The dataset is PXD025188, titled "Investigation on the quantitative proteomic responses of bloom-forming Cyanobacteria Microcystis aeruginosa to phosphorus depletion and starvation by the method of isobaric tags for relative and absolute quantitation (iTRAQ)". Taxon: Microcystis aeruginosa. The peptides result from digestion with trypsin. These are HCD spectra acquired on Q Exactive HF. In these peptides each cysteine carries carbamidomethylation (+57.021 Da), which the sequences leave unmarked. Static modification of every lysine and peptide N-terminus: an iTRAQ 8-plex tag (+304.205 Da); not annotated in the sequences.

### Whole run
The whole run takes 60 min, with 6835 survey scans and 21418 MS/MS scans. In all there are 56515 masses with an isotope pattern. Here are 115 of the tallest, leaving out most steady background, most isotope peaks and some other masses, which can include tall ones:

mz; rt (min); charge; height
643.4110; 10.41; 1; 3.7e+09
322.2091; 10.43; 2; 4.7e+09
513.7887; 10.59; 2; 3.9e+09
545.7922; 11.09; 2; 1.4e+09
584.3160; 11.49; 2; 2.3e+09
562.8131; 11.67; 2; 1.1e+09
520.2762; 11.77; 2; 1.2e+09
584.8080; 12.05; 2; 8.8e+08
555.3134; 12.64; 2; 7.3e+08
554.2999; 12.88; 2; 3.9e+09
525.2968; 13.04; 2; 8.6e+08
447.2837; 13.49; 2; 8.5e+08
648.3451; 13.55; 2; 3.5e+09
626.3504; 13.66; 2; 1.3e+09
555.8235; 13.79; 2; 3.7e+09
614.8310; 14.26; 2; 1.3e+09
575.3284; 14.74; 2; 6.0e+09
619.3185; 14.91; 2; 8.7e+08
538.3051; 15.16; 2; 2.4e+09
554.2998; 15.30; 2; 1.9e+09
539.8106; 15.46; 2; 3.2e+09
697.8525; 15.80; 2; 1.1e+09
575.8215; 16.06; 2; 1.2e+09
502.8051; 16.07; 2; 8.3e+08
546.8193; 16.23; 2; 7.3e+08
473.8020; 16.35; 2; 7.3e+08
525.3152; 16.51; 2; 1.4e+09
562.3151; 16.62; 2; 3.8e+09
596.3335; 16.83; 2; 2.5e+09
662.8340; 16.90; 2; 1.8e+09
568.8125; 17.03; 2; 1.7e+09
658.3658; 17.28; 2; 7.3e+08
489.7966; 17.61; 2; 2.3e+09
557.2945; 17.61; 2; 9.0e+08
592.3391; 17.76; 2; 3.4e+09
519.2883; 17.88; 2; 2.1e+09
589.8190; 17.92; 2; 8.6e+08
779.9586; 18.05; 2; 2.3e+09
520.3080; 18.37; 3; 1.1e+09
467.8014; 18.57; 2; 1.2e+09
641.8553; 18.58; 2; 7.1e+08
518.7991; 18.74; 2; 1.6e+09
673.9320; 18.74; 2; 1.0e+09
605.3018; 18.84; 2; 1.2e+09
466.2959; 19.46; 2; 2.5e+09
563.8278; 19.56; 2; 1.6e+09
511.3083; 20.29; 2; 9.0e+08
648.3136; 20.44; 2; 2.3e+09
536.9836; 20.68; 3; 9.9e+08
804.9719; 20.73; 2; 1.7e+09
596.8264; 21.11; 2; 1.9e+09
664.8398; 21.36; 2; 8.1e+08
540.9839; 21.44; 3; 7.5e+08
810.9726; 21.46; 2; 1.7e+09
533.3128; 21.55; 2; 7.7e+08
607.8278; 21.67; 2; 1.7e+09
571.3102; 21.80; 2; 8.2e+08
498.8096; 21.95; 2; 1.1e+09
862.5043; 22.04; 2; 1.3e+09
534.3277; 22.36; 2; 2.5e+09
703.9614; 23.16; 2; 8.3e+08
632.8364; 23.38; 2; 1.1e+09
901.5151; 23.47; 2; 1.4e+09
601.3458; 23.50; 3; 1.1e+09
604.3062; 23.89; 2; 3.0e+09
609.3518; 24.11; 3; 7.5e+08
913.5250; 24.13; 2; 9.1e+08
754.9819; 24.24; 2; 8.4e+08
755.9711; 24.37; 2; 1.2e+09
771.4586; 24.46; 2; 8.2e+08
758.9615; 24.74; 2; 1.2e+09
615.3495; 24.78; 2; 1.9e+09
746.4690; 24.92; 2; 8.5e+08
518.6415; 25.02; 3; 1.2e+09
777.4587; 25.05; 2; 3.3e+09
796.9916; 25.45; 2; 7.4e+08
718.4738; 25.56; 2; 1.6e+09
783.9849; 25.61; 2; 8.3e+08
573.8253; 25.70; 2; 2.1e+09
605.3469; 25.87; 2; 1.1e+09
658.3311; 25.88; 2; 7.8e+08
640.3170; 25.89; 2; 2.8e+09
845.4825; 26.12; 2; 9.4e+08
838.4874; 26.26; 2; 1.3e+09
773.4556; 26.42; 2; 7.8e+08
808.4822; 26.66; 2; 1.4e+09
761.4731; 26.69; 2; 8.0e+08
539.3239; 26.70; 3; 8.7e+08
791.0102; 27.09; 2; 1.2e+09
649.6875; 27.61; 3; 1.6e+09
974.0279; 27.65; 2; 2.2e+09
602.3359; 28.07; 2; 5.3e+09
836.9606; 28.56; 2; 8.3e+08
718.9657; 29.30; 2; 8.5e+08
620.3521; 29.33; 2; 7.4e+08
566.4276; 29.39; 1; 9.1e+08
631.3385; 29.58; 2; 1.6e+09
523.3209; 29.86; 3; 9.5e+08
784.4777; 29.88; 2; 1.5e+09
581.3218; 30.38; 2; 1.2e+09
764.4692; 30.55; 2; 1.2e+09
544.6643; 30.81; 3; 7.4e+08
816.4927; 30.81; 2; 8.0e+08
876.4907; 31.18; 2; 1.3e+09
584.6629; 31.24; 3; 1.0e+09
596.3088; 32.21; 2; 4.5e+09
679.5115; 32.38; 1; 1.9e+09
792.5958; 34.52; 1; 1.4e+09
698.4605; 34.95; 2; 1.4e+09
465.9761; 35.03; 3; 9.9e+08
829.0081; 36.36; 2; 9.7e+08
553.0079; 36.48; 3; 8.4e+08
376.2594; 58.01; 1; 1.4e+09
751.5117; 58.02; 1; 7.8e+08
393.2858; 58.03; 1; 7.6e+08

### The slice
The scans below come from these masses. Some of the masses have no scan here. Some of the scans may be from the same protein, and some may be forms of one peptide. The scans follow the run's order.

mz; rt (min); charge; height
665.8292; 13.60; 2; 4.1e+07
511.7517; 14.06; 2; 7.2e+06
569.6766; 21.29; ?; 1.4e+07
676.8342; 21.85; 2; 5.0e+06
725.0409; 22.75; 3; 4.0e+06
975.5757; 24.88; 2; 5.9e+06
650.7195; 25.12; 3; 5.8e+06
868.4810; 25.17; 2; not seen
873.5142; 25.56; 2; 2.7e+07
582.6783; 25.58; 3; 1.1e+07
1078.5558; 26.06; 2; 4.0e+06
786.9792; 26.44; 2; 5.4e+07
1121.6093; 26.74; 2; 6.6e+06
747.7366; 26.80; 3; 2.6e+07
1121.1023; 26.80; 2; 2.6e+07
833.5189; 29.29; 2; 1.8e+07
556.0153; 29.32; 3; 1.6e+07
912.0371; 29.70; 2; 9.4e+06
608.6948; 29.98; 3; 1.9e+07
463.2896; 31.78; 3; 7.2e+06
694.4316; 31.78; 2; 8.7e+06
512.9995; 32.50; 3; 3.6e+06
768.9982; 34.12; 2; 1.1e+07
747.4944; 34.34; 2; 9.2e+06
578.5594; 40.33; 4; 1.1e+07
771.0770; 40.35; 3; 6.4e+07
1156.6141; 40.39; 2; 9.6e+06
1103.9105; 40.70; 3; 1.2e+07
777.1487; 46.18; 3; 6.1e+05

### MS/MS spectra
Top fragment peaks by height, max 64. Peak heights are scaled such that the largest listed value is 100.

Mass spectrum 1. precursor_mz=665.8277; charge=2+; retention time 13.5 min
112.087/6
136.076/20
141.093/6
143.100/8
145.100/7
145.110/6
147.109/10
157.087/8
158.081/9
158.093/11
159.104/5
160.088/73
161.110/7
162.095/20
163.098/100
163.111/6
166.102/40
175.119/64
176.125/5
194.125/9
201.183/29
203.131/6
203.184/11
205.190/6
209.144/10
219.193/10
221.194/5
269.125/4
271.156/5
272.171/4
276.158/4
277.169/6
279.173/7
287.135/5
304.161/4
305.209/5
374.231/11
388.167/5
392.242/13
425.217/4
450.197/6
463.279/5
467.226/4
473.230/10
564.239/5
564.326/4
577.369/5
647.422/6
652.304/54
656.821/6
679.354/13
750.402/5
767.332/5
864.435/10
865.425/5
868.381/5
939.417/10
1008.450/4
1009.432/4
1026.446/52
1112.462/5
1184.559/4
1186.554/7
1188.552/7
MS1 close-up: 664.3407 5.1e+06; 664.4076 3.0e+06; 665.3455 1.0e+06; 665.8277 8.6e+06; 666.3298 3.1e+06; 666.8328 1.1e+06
Potential peptides:
1. SATDANYER, 99%
Peak labels: y1 (175.119); y2 (304.161); y3 (467.226); y5 (652.304); y6 (767.332); y7 (868.381); y8 (939.417); b1 (392.242); b2 (463.279); b3 (564.326); b4 (679.354); b5 (750.402); b6 (864.435); y1-NH3 (158.093); y2-NH3 (287.135); y3-NH3 (450.197); y4-NH3 (564.239); parent-H2O^2 (656.821); imm(R-NH3) (112.087); imm(Y) (136.076); y1 13C (176.125)

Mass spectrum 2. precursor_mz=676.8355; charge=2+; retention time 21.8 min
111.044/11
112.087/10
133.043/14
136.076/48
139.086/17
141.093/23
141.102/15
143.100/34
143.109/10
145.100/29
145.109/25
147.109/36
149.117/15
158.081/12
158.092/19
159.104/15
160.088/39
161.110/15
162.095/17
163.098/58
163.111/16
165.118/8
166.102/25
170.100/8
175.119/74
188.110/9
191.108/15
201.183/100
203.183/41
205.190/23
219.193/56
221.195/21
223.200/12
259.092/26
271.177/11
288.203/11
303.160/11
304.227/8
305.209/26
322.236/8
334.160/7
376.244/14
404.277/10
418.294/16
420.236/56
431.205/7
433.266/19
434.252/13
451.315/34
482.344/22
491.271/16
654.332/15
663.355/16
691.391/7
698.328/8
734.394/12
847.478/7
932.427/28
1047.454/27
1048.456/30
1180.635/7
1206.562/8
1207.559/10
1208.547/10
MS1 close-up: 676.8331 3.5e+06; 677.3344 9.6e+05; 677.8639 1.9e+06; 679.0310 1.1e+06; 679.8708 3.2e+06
Potential peptides:
1. DAYYSCLR with an M+1 precursor, 98%
Peak labels: y1 (175.119); y2 (288.203); y5 (698.328); y6^2 (431.205); y7 (932.427); b1 (420.236); b2 (491.271); b3 (654.332); y1-NH3 (158.092); y2-NH3 (271.177); imm(R-NH3) (112.087); imm(C(cam)) (133.043); imm(Y) (136.076); intact tag (305.209)

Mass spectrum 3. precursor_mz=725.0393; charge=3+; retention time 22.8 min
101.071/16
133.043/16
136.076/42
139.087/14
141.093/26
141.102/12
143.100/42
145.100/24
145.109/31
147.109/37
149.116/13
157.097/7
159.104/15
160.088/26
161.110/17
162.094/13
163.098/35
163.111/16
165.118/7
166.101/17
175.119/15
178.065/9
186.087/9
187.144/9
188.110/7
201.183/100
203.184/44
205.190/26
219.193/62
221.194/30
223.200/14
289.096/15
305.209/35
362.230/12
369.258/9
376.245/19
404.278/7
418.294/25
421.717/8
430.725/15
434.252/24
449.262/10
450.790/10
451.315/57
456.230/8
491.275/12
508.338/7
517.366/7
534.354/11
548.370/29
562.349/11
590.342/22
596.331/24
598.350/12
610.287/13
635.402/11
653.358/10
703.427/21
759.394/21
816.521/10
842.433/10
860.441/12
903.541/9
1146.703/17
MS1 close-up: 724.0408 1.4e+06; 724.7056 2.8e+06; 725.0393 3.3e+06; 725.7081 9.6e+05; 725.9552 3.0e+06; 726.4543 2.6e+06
Potential peptides:
1. GSFYTCQAAANVM[+15.9949]K with an M+1 precursor, 98%
Peak labels: y1 (451.315); y2 (598.350); b1 (362.230); b2 (449.262); b3 (596.331); b4 (759.394); b5 (860.441); y2-CH4SO (534.354); b5-H2O (842.433); imm(Q) (101.071); imm(C(cam)) (133.043); imm(Y) (136.076); intact tag (305.209)

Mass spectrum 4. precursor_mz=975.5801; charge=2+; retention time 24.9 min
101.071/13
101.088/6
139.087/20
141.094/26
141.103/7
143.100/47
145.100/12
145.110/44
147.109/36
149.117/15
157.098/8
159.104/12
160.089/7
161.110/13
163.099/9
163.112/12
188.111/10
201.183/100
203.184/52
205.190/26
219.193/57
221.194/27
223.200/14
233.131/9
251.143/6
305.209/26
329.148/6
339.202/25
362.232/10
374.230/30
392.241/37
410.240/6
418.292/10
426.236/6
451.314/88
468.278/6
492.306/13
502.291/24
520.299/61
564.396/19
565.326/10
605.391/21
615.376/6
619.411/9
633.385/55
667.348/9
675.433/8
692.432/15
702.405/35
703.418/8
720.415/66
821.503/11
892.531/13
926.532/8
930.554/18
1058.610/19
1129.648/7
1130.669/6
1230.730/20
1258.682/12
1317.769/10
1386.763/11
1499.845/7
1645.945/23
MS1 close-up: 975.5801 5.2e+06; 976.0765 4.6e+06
Potential peptides:
1. SQLSPLQAEQIK, 90%
Peak labels: y1 (451.314); y2 (564.396); y4 (821.503); y5 (892.531); y8 (1230.730); y9 (1317.769); b1 (392.241); b2 (520.299); b3 (633.385); b4 (720.415); b6 (930.554); b7 (1058.610); b8 (1129.648); b9 (1258.682); b10 (1386.763); b11 (1499.845); y3-NH3 (675.433); b2-H2O (502.291); b3-H2O (615.376); b4-H2O (702.405); a2 (492.306); a3 (605.391); int PLQ (339.202); int PLQA (410.240); imm(Q) (101.071); intact tag (305.209)

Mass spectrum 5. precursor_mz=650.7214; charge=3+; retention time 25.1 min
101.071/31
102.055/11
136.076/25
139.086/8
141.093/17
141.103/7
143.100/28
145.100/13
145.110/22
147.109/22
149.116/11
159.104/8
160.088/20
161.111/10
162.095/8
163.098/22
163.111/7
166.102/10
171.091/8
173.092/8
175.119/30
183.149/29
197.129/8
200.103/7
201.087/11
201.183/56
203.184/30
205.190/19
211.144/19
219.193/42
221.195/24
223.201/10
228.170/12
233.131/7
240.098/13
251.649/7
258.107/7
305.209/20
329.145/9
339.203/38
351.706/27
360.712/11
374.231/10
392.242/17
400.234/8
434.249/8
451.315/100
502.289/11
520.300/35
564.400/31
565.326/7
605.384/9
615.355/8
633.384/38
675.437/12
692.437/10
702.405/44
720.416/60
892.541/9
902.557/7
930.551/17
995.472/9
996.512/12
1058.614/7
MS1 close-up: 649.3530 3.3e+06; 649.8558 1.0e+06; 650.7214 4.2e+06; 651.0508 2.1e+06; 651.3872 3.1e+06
Same neutral mass as scan 4, at another charge and at about the same time. Recurring here: scan 4's b2, b3, b4, b6, b7, y1, y2 and y5.
Potential peptides:
1. SQLSPLQAEQIK, 99%
Peak labels: y1 (451.315); y2 (564.400); y5 (892.541); b1 (392.242); b2 (520.300); b3 (633.384); b4 (720.416); b6 (930.551); b7 (1058.614); y3-NH3 (675.437); b2-H2O (502.289); b4-H2O (702.405); a3 (605.384); a6 (902.557); int QAE (329.145); int PLQ (339.203); imm(Q) (101.071); imm(E) (102.055); intact tag (305.209)

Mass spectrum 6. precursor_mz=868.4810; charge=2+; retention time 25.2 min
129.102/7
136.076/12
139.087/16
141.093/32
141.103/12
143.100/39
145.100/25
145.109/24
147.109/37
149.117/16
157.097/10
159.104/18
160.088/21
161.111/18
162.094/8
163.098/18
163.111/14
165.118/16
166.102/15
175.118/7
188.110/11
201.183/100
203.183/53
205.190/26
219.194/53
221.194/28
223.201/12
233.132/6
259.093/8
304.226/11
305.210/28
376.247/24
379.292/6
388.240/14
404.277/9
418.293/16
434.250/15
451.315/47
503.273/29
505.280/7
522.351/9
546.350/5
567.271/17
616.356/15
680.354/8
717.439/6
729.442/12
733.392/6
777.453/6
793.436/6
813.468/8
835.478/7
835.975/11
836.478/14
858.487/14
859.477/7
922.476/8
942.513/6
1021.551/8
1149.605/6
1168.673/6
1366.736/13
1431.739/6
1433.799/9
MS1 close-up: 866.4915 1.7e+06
Potential peptides:
1. M[+15.9949]DLLEYQAK with an M+1 precursor, 80%
Peak labels: y1 (451.315); y2 (522.351); y4 (813.468); y5 (942.513); y7 (1168.673); b2 (567.271); b3 (680.354); b4 (793.436); b5 (922.476); b2-CH4SO (503.273); b3-CH4SO (616.356); b4-CH4SO (729.442); b7-CH4SO (1149.605); parent-CH4SO^2 (835.975); imm(Y) (136.076); intact tag (305.210); parent-CH4SO^2 13C (836.478)

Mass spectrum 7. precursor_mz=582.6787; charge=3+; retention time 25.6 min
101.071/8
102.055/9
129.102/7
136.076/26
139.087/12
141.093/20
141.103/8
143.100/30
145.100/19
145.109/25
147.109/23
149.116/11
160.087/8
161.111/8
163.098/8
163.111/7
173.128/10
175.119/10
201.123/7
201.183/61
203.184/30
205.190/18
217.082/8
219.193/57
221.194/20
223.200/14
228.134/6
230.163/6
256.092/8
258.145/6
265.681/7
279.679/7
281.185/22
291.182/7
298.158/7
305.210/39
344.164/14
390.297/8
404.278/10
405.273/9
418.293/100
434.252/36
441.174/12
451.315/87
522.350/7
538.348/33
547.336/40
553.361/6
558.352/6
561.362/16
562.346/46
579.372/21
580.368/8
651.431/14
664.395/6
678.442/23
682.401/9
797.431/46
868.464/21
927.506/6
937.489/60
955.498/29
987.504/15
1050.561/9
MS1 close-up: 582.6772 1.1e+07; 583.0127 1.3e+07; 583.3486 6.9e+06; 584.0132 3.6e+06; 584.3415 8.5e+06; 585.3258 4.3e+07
Potential peptides:
1. IYTDASIVQK, 99%
Peak labels: y1 (451.315); y2 (579.372); y3 (678.442); b1 (418.293); b3 (682.401); b4 (797.431); b5 (868.464); b6 (955.498); y2-H2O (561.362); y2-NH3 (562.346); b3-H2O (664.395); b6-H2O (937.489); b7-H2O (1050.561); a1 (390.297); a2 (553.361); a6 (927.506); imm(Q) (101.071); imm(Y) (136.076); intact tag (305.210)

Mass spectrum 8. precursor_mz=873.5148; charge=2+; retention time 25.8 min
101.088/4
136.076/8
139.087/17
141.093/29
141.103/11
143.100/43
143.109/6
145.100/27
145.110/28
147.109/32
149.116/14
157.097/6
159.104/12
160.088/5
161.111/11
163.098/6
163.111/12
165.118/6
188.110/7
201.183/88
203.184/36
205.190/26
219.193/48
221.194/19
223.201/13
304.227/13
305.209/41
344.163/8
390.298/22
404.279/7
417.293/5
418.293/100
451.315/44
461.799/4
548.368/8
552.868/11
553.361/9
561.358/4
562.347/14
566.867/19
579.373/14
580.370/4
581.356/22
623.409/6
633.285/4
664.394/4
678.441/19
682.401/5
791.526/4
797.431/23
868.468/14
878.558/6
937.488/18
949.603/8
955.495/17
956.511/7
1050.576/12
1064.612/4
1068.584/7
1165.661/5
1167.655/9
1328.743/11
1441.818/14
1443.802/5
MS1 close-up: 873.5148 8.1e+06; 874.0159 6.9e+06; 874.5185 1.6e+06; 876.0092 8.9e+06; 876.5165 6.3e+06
Same neutral mass as scan 7, in a different charge state and at about the same time. Shared peaks include that scan's b1, b3, b4, b5, b6, y1, y2 and y3.
Potential peptides:
1. IYTDASIVQK, 99%
Peak labels: y1 (451.315); y2 (579.373); y3 (678.441); y4 (791.526); y5 (878.558); y6 (949.603); y7 (1064.612); y8 (1165.661); y9 (1328.743); b1 (418.293); b2 (581.356); b3 (682.401); b4 (797.431); b5 (868.468); b6 (955.495); b7 (1068.584); b8 (1167.655); y2-NH3 (562.347); b3-H2O (664.394); b6-H2O (937.488); b7-H2O (1050.576); a1 (390.298); a2 (553.361); imm(Y) (136.076); intact tag (305.209)

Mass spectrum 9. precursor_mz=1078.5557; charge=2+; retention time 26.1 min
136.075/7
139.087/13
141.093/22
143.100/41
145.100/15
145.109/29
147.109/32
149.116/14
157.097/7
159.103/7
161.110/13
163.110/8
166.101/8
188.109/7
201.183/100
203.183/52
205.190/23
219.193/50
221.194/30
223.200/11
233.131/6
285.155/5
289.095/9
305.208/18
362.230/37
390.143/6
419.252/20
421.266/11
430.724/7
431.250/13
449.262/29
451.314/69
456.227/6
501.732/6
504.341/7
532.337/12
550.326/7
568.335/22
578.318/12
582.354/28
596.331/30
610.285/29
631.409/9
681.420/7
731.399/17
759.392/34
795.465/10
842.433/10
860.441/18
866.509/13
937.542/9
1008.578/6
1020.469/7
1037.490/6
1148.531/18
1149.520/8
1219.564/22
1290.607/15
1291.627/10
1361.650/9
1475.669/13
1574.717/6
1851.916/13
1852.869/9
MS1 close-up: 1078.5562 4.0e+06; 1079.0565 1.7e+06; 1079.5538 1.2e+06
Potential peptides:
1. GSFYTCQAAANVMK, 99%
Peak labels: y1 (451.314); y2 (582.354); y3 (681.420); y4 (795.465); y5 (866.509); y6 (937.542); y7 (1008.578); b1 (362.230); b2 (449.262); b3 (596.331); b4 (759.392); b5 (860.441); b6 (1020.469); b7 (1148.531); b8 (1219.564); b9 (1290.607); b10 (1361.650); b11 (1475.669); b2-H2O (431.250); b3-H2O (578.318); b5-H2O (842.433); a2 (421.266); a3 (568.335); a4 (731.399); int ANV (285.155); int TCQ (390.143); imm(Y) (136.075); intact tag (305.208)

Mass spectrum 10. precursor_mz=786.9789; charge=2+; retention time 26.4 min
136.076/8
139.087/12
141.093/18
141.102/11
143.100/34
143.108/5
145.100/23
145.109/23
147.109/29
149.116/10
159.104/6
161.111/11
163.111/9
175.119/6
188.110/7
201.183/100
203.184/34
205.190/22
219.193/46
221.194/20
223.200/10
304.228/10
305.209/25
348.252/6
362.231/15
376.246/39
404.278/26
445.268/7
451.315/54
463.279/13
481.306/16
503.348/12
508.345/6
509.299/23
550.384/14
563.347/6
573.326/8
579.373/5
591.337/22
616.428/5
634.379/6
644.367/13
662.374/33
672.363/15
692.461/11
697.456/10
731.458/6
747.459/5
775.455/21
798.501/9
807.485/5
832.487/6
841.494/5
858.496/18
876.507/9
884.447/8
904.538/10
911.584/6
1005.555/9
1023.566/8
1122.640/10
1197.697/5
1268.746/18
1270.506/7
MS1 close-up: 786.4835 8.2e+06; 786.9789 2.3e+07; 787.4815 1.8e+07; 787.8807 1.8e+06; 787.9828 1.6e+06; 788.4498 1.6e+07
Potential peptides:
1. ASQALTFVK, 99%
Peak labels: y1 (451.315); y2 (550.384); y3 (697.456); y4 (798.501); y5 (911.584); y8 (1197.697); b1 (376.246); b2 (463.279); b3 (591.337); b4 (662.374); b5 (775.455); b6 (876.507); b7 (1023.566); b8 (1122.640); b2-H2O (445.268); b3-H2O (573.326); b4-H2O (644.367); b6-H2O (858.496); b7-H2O (1005.555); a1 (348.252); a3 (563.347); a4 (634.379); a5 (747.459); intact tag (305.209)

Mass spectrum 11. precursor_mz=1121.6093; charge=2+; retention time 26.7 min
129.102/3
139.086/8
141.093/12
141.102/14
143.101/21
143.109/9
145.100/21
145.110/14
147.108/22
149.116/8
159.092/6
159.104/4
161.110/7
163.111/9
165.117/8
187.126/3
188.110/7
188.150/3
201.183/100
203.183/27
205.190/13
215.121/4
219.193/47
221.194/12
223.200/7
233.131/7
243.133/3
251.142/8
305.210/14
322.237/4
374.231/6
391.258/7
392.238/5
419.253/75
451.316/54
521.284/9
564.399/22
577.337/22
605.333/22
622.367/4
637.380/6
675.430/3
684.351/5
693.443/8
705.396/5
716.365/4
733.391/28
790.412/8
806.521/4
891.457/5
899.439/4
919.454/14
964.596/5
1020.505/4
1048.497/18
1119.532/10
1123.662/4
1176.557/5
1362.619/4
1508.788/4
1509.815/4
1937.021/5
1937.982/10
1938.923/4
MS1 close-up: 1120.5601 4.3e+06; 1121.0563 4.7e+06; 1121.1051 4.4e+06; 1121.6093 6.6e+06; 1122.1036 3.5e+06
Potential peptides:
1. NWQGEEAGTGTLELK with an M+1 precursor, 99%
Peak labels: y1 (451.316); y2 (564.399); y3 (693.443); y4 (806.521); y6 (964.596); b1 (419.253); b2 (605.333); b3 (733.391); b4 (790.412); b5 (919.454); b6 (1048.497); b7 (1119.532); b8 (1176.557); y3-H2O (675.430); b3-NH3 (716.365); a1 (391.258); a2 (577.337); a3 (705.396); a5 (891.457); a6 (1020.505); imm(W) (159.092); intact tag (305.210)

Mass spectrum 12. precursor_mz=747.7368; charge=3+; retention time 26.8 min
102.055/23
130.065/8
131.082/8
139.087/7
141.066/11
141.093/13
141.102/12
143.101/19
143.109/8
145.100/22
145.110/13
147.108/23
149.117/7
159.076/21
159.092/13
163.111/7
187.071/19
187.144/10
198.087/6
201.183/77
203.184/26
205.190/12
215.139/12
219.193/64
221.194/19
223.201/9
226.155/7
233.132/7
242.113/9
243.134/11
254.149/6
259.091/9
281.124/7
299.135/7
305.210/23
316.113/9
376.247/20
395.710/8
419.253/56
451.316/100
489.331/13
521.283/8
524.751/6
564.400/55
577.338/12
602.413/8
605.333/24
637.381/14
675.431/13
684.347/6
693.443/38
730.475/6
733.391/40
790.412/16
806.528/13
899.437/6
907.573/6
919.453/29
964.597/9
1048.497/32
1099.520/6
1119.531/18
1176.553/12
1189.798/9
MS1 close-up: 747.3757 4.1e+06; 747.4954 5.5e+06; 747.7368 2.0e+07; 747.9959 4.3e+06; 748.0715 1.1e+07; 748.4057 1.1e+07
Potential peptides:
1. NWQGEEAGTGTLELK, 99%
Peak labels: y1 (451.316); y2 (564.400); y3 (693.443); y4 (806.528); y5 (907.573); y6 (964.597); b1 (419.253); b2 (605.333); b3 (733.391); b4 (790.412); b5 (919.453); b6 (1048.497); b7 (1119.531); b8 (1176.553); y3-H2O (675.431); a2 (577.338); int GT-CO (131.082); int GT-H2O (141.066); int GT (159.076); int GE (187.071); int TL-CO (187.144); int TL (215.139); int LE (243.134); int EE (259.091); int GEE (316.113); imm(E) (102.055); imm(W) (159.092); intact tag (305.210)

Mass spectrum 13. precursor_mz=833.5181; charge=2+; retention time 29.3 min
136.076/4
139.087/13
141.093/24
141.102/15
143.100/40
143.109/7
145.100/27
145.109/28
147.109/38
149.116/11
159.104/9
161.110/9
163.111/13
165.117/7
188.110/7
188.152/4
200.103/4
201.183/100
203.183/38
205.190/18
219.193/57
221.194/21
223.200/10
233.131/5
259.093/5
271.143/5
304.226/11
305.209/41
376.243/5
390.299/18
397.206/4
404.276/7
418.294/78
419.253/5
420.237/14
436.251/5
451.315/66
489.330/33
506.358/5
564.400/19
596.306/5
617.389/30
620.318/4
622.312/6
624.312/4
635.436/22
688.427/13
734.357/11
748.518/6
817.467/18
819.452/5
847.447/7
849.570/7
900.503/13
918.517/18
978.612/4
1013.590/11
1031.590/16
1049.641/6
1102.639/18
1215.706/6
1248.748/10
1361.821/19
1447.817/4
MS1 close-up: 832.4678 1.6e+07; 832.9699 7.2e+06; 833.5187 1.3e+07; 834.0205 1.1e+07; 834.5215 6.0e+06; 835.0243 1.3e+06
Potential peptides:
1. IAQAETIALK, 99%
Peak labels: y1 (451.315); y2 (564.400); y3 (635.436); y4 (748.518); y5 (849.570); y6 (978.612); y7 (1049.641); y9 (1248.748); b1 (418.294); b2 (489.330); b3 (617.389); b4 (688.427); b5 (817.467); b6 (918.517); b7 (1031.590); b8 (1102.639); b9 (1215.706); b6-H2O (900.503); b7-H2O (1013.590); a1 (390.299); intact tag (305.209)

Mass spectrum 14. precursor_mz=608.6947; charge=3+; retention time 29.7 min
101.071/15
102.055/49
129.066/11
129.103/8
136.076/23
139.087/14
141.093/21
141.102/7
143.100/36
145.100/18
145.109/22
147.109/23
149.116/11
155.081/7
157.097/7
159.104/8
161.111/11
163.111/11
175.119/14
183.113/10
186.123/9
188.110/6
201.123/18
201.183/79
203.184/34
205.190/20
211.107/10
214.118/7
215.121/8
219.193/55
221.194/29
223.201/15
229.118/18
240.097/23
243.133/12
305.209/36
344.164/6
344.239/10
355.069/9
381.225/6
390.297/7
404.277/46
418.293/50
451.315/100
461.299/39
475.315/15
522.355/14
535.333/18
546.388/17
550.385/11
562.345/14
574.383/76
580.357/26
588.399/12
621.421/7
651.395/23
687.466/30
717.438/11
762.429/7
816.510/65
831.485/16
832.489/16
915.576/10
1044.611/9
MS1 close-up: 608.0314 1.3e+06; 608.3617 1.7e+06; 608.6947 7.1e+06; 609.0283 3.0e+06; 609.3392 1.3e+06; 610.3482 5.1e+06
Potential peptides:
1. VGLIEVEQAEK with an M+1 precursor, 99%
Peak labels: y1 (451.315); y2 (580.357); y3 (651.395); b1 (404.277); b2 (461.299); b3 (574.383); b4 (687.466); b5 (816.510); b6 (915.576); b7 (1044.611); y2-H2O (562.345); y4-NH3 (762.429); y4-H2O^2 (381.225); a3 (546.388); imm(Q) (101.071); imm(E) (102.055); intact tag (305.209)

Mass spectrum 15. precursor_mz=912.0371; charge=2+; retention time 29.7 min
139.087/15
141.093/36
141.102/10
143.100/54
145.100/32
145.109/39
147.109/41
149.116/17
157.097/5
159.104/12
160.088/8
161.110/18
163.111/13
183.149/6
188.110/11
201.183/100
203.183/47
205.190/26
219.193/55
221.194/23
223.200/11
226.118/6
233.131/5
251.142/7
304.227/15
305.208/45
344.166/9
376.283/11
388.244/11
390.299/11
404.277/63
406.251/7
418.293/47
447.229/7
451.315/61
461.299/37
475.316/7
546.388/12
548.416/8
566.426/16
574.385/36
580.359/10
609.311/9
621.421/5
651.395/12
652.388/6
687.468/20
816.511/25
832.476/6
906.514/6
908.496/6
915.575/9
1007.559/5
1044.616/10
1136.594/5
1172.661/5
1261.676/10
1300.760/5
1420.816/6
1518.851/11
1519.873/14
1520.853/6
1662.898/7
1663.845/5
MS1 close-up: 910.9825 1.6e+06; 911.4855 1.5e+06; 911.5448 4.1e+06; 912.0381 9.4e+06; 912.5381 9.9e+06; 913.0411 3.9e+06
Potential peptides:
1. VGLIEVEQAEK, 99%
Peak labels: y1 (451.315); y2 (580.359); y3 (651.395); y5 (908.496); y6 (1007.559); y7 (1136.594); b1 (404.277); b2 (461.299); b3 (574.385); b4 (687.468); b5 (816.511); b6 (915.575); b7 (1044.616); b8 (1172.661); a1 (376.283); a3 (546.388); intact tag (305.208)

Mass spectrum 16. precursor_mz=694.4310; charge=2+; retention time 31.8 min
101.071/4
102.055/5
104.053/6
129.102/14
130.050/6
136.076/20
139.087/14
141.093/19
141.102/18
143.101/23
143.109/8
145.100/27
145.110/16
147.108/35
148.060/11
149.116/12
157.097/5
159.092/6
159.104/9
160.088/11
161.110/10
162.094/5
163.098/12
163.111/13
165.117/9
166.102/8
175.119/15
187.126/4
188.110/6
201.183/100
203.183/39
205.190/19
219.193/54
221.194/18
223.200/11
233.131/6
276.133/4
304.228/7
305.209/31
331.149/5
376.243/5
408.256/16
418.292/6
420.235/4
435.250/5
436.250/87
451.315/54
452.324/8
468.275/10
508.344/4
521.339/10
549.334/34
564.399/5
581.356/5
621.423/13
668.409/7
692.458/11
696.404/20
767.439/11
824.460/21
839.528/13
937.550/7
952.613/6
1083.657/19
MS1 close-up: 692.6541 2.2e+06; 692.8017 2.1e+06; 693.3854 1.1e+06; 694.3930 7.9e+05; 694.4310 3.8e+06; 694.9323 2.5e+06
Potential peptides:
1. MIFAGIK, 99%
Peak labels: y1 (451.315); y2 (564.399); y3 (621.423); y4 (692.458); y5 (839.528); y6 (952.613); b1 (436.250); b2 (549.334); b3 (696.404); b4 (767.439); b5 (824.460); b6 (937.550); a1 (408.256); a2 (521.339); a3 (668.409); int FAG (276.133); imm(M) (104.053); intact tag (305.209)

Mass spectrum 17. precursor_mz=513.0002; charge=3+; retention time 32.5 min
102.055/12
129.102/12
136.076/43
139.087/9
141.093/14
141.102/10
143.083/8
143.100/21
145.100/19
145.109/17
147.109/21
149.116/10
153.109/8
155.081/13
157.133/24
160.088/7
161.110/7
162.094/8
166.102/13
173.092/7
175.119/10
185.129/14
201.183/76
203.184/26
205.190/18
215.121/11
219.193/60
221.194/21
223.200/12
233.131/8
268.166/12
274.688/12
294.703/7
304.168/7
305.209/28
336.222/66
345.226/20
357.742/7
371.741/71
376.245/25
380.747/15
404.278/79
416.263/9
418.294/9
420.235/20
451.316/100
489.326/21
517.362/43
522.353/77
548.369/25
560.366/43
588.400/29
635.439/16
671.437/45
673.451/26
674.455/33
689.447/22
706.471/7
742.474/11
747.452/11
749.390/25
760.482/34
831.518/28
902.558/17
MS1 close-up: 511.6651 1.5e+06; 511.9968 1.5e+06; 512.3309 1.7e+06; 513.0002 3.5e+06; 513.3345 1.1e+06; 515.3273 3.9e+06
Potential peptides:
1. VIATAAALAK, 99%
Peak labels: y1 (451.316); y2 (522.353); y3 (635.439); y4 (706.471); b1 (404.278); b2 (517.362); b3 (588.400); b4 (689.447); b5 (760.482); b6 (831.518); b7 (902.558); y4-NH3^2 (345.226); y5-NH3^2 (380.747); y6-NH3^2 (416.263); b4-H2O (671.437); b5-H2O (742.474); intact tag (305.209)

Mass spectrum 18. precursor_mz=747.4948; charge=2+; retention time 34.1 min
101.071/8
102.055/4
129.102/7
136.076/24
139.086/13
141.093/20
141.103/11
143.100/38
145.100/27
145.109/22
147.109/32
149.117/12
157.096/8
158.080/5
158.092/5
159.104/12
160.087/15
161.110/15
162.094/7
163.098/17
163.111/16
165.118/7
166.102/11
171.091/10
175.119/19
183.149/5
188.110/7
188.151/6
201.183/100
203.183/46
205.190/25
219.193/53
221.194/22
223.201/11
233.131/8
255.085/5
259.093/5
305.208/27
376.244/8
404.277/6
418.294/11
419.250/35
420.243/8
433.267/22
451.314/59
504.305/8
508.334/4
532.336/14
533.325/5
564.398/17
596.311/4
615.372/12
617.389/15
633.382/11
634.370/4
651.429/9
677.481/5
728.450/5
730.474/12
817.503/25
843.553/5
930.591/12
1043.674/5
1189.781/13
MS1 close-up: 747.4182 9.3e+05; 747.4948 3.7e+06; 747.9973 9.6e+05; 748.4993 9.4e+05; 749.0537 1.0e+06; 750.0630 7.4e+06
Potential peptides:
1. NLTLAILK, 75%
Peak labels: y1 (451.314); y2 (564.398); y3 (677.481); b1 (419.250); b2 (532.336); b3 (633.382); b5 (817.503); b6 (930.591); b7 (1043.674); b3-H2O (615.372); b4-H2O (728.450); intact tag (305.208)

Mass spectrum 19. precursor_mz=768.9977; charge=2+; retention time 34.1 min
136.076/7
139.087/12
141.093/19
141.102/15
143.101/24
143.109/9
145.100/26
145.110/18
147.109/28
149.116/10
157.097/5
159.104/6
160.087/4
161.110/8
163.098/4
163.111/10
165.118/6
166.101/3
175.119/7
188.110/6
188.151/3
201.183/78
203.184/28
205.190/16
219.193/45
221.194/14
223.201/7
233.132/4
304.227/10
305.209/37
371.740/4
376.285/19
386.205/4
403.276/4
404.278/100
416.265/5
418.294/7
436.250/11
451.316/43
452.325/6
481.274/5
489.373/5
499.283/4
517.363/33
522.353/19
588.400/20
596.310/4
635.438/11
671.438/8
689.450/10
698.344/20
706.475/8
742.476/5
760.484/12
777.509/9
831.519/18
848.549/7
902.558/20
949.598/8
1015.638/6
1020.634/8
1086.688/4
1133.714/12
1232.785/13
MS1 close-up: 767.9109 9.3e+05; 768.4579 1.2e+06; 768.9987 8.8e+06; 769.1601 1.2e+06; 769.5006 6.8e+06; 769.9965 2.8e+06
The same neutral mass as scan 17, at another charge, but 2 min later. Recurring here: scan 17's b4, b5, b6, b7, y1, y2, y3 and y4.
Potential peptides:
1. VIATAAALAK, 99%
Peak labels: y1 (451.316); y2 (522.353); y3 (635.438); y4 (706.475); y5 (777.509); y6 (848.549); y7 (949.598); y8 (1020.634); y9 (1133.714); b1 (404.278); b2 (517.363); b3 (588.400); b4 (689.450); b5 (760.484); b6 (831.519); b7 (902.558); b8 (1015.638); b9 (1086.688); y6-NH3^2 (416.265); b4-H2O (671.438); b5-H2O (742.476); a1 (376.285); a2 (489.373); intact tag (305.209)

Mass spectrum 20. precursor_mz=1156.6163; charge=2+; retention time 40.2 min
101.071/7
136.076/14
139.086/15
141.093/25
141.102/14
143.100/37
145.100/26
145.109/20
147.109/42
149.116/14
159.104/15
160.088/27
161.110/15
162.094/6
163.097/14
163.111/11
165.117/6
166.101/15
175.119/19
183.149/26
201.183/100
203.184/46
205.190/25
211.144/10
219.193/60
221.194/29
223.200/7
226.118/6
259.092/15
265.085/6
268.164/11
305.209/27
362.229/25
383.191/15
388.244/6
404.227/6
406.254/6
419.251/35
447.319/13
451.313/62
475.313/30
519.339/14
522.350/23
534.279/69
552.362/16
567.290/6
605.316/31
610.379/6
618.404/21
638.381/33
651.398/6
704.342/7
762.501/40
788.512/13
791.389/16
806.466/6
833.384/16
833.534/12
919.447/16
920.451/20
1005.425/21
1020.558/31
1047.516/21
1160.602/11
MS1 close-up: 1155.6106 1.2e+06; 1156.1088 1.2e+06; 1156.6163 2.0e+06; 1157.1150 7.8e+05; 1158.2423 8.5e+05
Potential peptides:
1. NDAWQQLQEELEAK with an M+2 precursor, 98%
Peak labels: y1 (451.313); y2 (522.350); y3 (651.398); b1 (419.251); b2 (534.279); b3 (605.316); b4 (791.389); b5 (919.447); b6 (1047.516); b7 (1160.602); y7-NH3^2 (567.290); imm(Q) (101.071); intact tag (305.209); b5 13C (920.451)

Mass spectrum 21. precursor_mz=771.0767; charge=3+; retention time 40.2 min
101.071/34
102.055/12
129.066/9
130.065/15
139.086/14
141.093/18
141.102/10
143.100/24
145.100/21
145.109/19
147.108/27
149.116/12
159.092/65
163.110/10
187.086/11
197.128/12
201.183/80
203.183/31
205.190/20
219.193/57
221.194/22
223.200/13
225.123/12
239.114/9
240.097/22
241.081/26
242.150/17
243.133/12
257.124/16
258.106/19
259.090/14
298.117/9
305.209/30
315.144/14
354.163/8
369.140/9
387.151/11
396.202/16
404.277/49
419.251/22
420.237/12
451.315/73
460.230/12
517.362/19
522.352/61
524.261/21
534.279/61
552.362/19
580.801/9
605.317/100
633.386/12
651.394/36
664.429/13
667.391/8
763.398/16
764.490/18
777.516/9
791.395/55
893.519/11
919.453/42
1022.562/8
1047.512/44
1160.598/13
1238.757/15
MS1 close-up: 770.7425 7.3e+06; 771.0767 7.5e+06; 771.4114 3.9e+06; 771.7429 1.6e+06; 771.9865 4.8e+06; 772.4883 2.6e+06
Potential peptides:
1. NDAWQQLQEELEAK with an M+1 precursor, 98%
Peak labels: y1 (451.315); y2 (522.352); y3 (651.394); y5 (893.519); y6 (1022.562); b1 (419.251); b2 (534.279); b3 (605.317); b4 (791.395); b5 (919.453); b6 (1047.512); b7 (1160.598); y3-H2O (633.386); a4 (763.398); int EL-H2O (225.123); int QE-H2O (240.097); int EE-H2O (241.081); int QL (242.150); int EL (243.133); int QQ (257.124); int QE (258.106); int EE (259.090); int WQ (315.144); int QEE-H2O (369.140); int QEE (387.151); imm(Q) (101.071); imm(E) (102.055); imm(W) (159.092); intact tag (305.209)

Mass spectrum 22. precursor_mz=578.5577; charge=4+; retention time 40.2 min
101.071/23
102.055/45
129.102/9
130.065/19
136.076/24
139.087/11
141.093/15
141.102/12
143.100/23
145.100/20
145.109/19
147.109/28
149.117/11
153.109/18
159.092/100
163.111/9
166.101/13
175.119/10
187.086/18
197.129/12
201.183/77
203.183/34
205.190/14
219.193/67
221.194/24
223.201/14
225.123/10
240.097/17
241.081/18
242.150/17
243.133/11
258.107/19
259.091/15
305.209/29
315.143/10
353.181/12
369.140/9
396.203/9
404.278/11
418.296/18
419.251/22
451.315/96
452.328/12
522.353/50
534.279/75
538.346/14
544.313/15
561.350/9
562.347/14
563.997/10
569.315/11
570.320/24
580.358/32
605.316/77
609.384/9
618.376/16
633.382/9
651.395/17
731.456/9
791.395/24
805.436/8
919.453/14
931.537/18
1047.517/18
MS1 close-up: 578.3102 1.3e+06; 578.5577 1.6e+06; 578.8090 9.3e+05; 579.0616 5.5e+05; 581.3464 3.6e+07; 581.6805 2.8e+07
Potential peptides:
1. NDAWQQLQEELEAK with an M+1 precursor, 95%
Peak labels: y1 (451.315); y2 (522.353); y3 (651.395); b1 (419.251); b2 (534.279); b3 (605.316); b4 (791.395); b5 (919.453); b6 (1047.517); y3-H2O (633.382); imm(Q) (101.071); imm(E) (102.055); imm(W) (159.092); intact tag (305.209)

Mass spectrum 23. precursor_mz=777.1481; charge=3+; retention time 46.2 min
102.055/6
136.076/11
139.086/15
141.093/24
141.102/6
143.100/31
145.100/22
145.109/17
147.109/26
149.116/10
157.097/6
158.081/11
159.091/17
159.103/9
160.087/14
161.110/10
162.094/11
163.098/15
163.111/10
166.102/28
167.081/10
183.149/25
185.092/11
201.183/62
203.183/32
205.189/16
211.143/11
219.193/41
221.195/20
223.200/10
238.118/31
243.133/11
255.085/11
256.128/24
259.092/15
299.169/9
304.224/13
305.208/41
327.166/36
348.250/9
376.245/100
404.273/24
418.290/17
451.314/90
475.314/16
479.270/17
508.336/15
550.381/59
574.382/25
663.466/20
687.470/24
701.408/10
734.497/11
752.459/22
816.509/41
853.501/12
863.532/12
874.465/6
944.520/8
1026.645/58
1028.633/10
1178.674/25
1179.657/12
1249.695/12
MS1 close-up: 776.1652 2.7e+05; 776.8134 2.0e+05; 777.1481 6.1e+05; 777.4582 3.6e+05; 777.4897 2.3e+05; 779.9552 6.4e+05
Potential peptides:
1. VAVLEPIPSAALEAIVK with an M+1 precursor, 99%
Peak labels: y1 (451.314); y2 (550.381); y3 (663.466); y4 (734.497); y5 (863.532); b1 (404.273); b2 (475.314); b3 (574.382); b4 (687.470); b5 (816.509); b7 (1026.645); int PSA-H2O (238.118); int PSA (256.128); int PSAA (327.166); imm(E) (102.055); intact tag (305.208)

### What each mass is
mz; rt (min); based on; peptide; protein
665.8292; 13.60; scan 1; SATDANYER; putA
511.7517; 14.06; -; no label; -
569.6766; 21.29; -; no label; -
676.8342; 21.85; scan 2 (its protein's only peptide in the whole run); DAYYSCLR with an M+1 precursor; GUN4-like domain-containing protein (B0JTY6) (rests on one peptide)
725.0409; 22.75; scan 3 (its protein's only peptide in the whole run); GSFYTCQAAANVM[+15.9949]K with an M+1 precursor; Short-chain dehydrogenase/reductase SDR (B0JW82) (rests on one peptide)
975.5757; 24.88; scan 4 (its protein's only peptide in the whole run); SQLSPLQAEQIK; Cytoskeleton protein RodZ-like C-terminal domain-containing protein (B0JS42) (rests on one peptide)
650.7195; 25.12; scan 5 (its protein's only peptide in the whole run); SQLSPLQAEQIK; Cytoskeleton protein RodZ-like C-terminal domain-containing protein (B0JS42) (rests on one peptide)
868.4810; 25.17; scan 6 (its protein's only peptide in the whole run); M[+15.9949]DLLEYQAK with an M+1 precursor (uncertain); Succinyl-CoA synthetase beta chain (B0JKL9), if the peptide is right (rests on one peptide)
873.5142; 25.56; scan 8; IYTDASIVQK; putA
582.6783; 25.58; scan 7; IYTDASIVQK; putA
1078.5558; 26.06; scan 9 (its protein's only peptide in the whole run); GSFYTCQAAANVMK; Short-chain dehydrogenase/reductase SDR (B0JW82) (rests on one peptide)
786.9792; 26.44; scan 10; ASQALTFVK; putA
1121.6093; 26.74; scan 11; NWQGEEAGTGTLELK with an M+1 precursor; rplD
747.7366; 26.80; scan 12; NWQGEEAGTGTLELK; rplD
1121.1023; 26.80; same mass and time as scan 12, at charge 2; NWQGEEAGTGTLELK; rplD
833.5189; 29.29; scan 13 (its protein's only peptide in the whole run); IAQAETIALK; Nitrilase homolog (B0JX48) (rests on one peptide)
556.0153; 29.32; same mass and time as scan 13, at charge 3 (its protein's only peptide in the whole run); IAQAETIALK; Nitrilase homolog (B0JX48) (rests on one peptide)
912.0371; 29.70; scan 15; VGLIEVEQAEK; putA
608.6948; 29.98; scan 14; VGLIEVEQAEK with an M+1 precursor; putA
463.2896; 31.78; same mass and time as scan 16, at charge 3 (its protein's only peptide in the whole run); MIFAGIK; CYCS of Bos taurus, a contaminant (rests on one peptide)
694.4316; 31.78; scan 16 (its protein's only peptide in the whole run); MIFAGIK; CYCS of Bos taurus, a contaminant (rests on one peptide)
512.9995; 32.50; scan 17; VIATAAALAK; rplD
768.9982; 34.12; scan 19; VIATAAALAK; rplD
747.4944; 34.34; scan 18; NLTLAILK (uncertain); putA, if the peptide is right
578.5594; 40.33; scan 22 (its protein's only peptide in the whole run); NDAWQQLQEELEAK with an M+1 precursor; ycf65 (rests on one peptide)
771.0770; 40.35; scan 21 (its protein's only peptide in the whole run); NDAWQQLQEELEAK with an M+1 precursor; ycf65 (rests on one peptide)
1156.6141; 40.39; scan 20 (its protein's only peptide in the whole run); NDAWQQLQEELEAK with an M+2 precursor; ycf65 (rests on one peptide)
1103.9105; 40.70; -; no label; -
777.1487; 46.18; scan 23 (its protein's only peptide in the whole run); VAVLEPIPSAALEAIVK with an M+1 precursor; Uncharacterized protein (B0JMA9) (rests on one peptide)

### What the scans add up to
- Scans 1, 7, 8, 10, 14 and 15: 4 peptides of L-glutamate gamma-semialdehyde dehydrogenase (putA, B0JY14). These scans cover residues 338-346, 486-494, 531-541 and 729-738 of its 989 residues. Scan 18 may belong here too.
- Scans 11, 12, 17 and 19: 2 peptides of Large ribosomal subunit protein uL4 (rplD, B0JI02). These scans cover residues 8-22 and 194-203 of its 210 residues.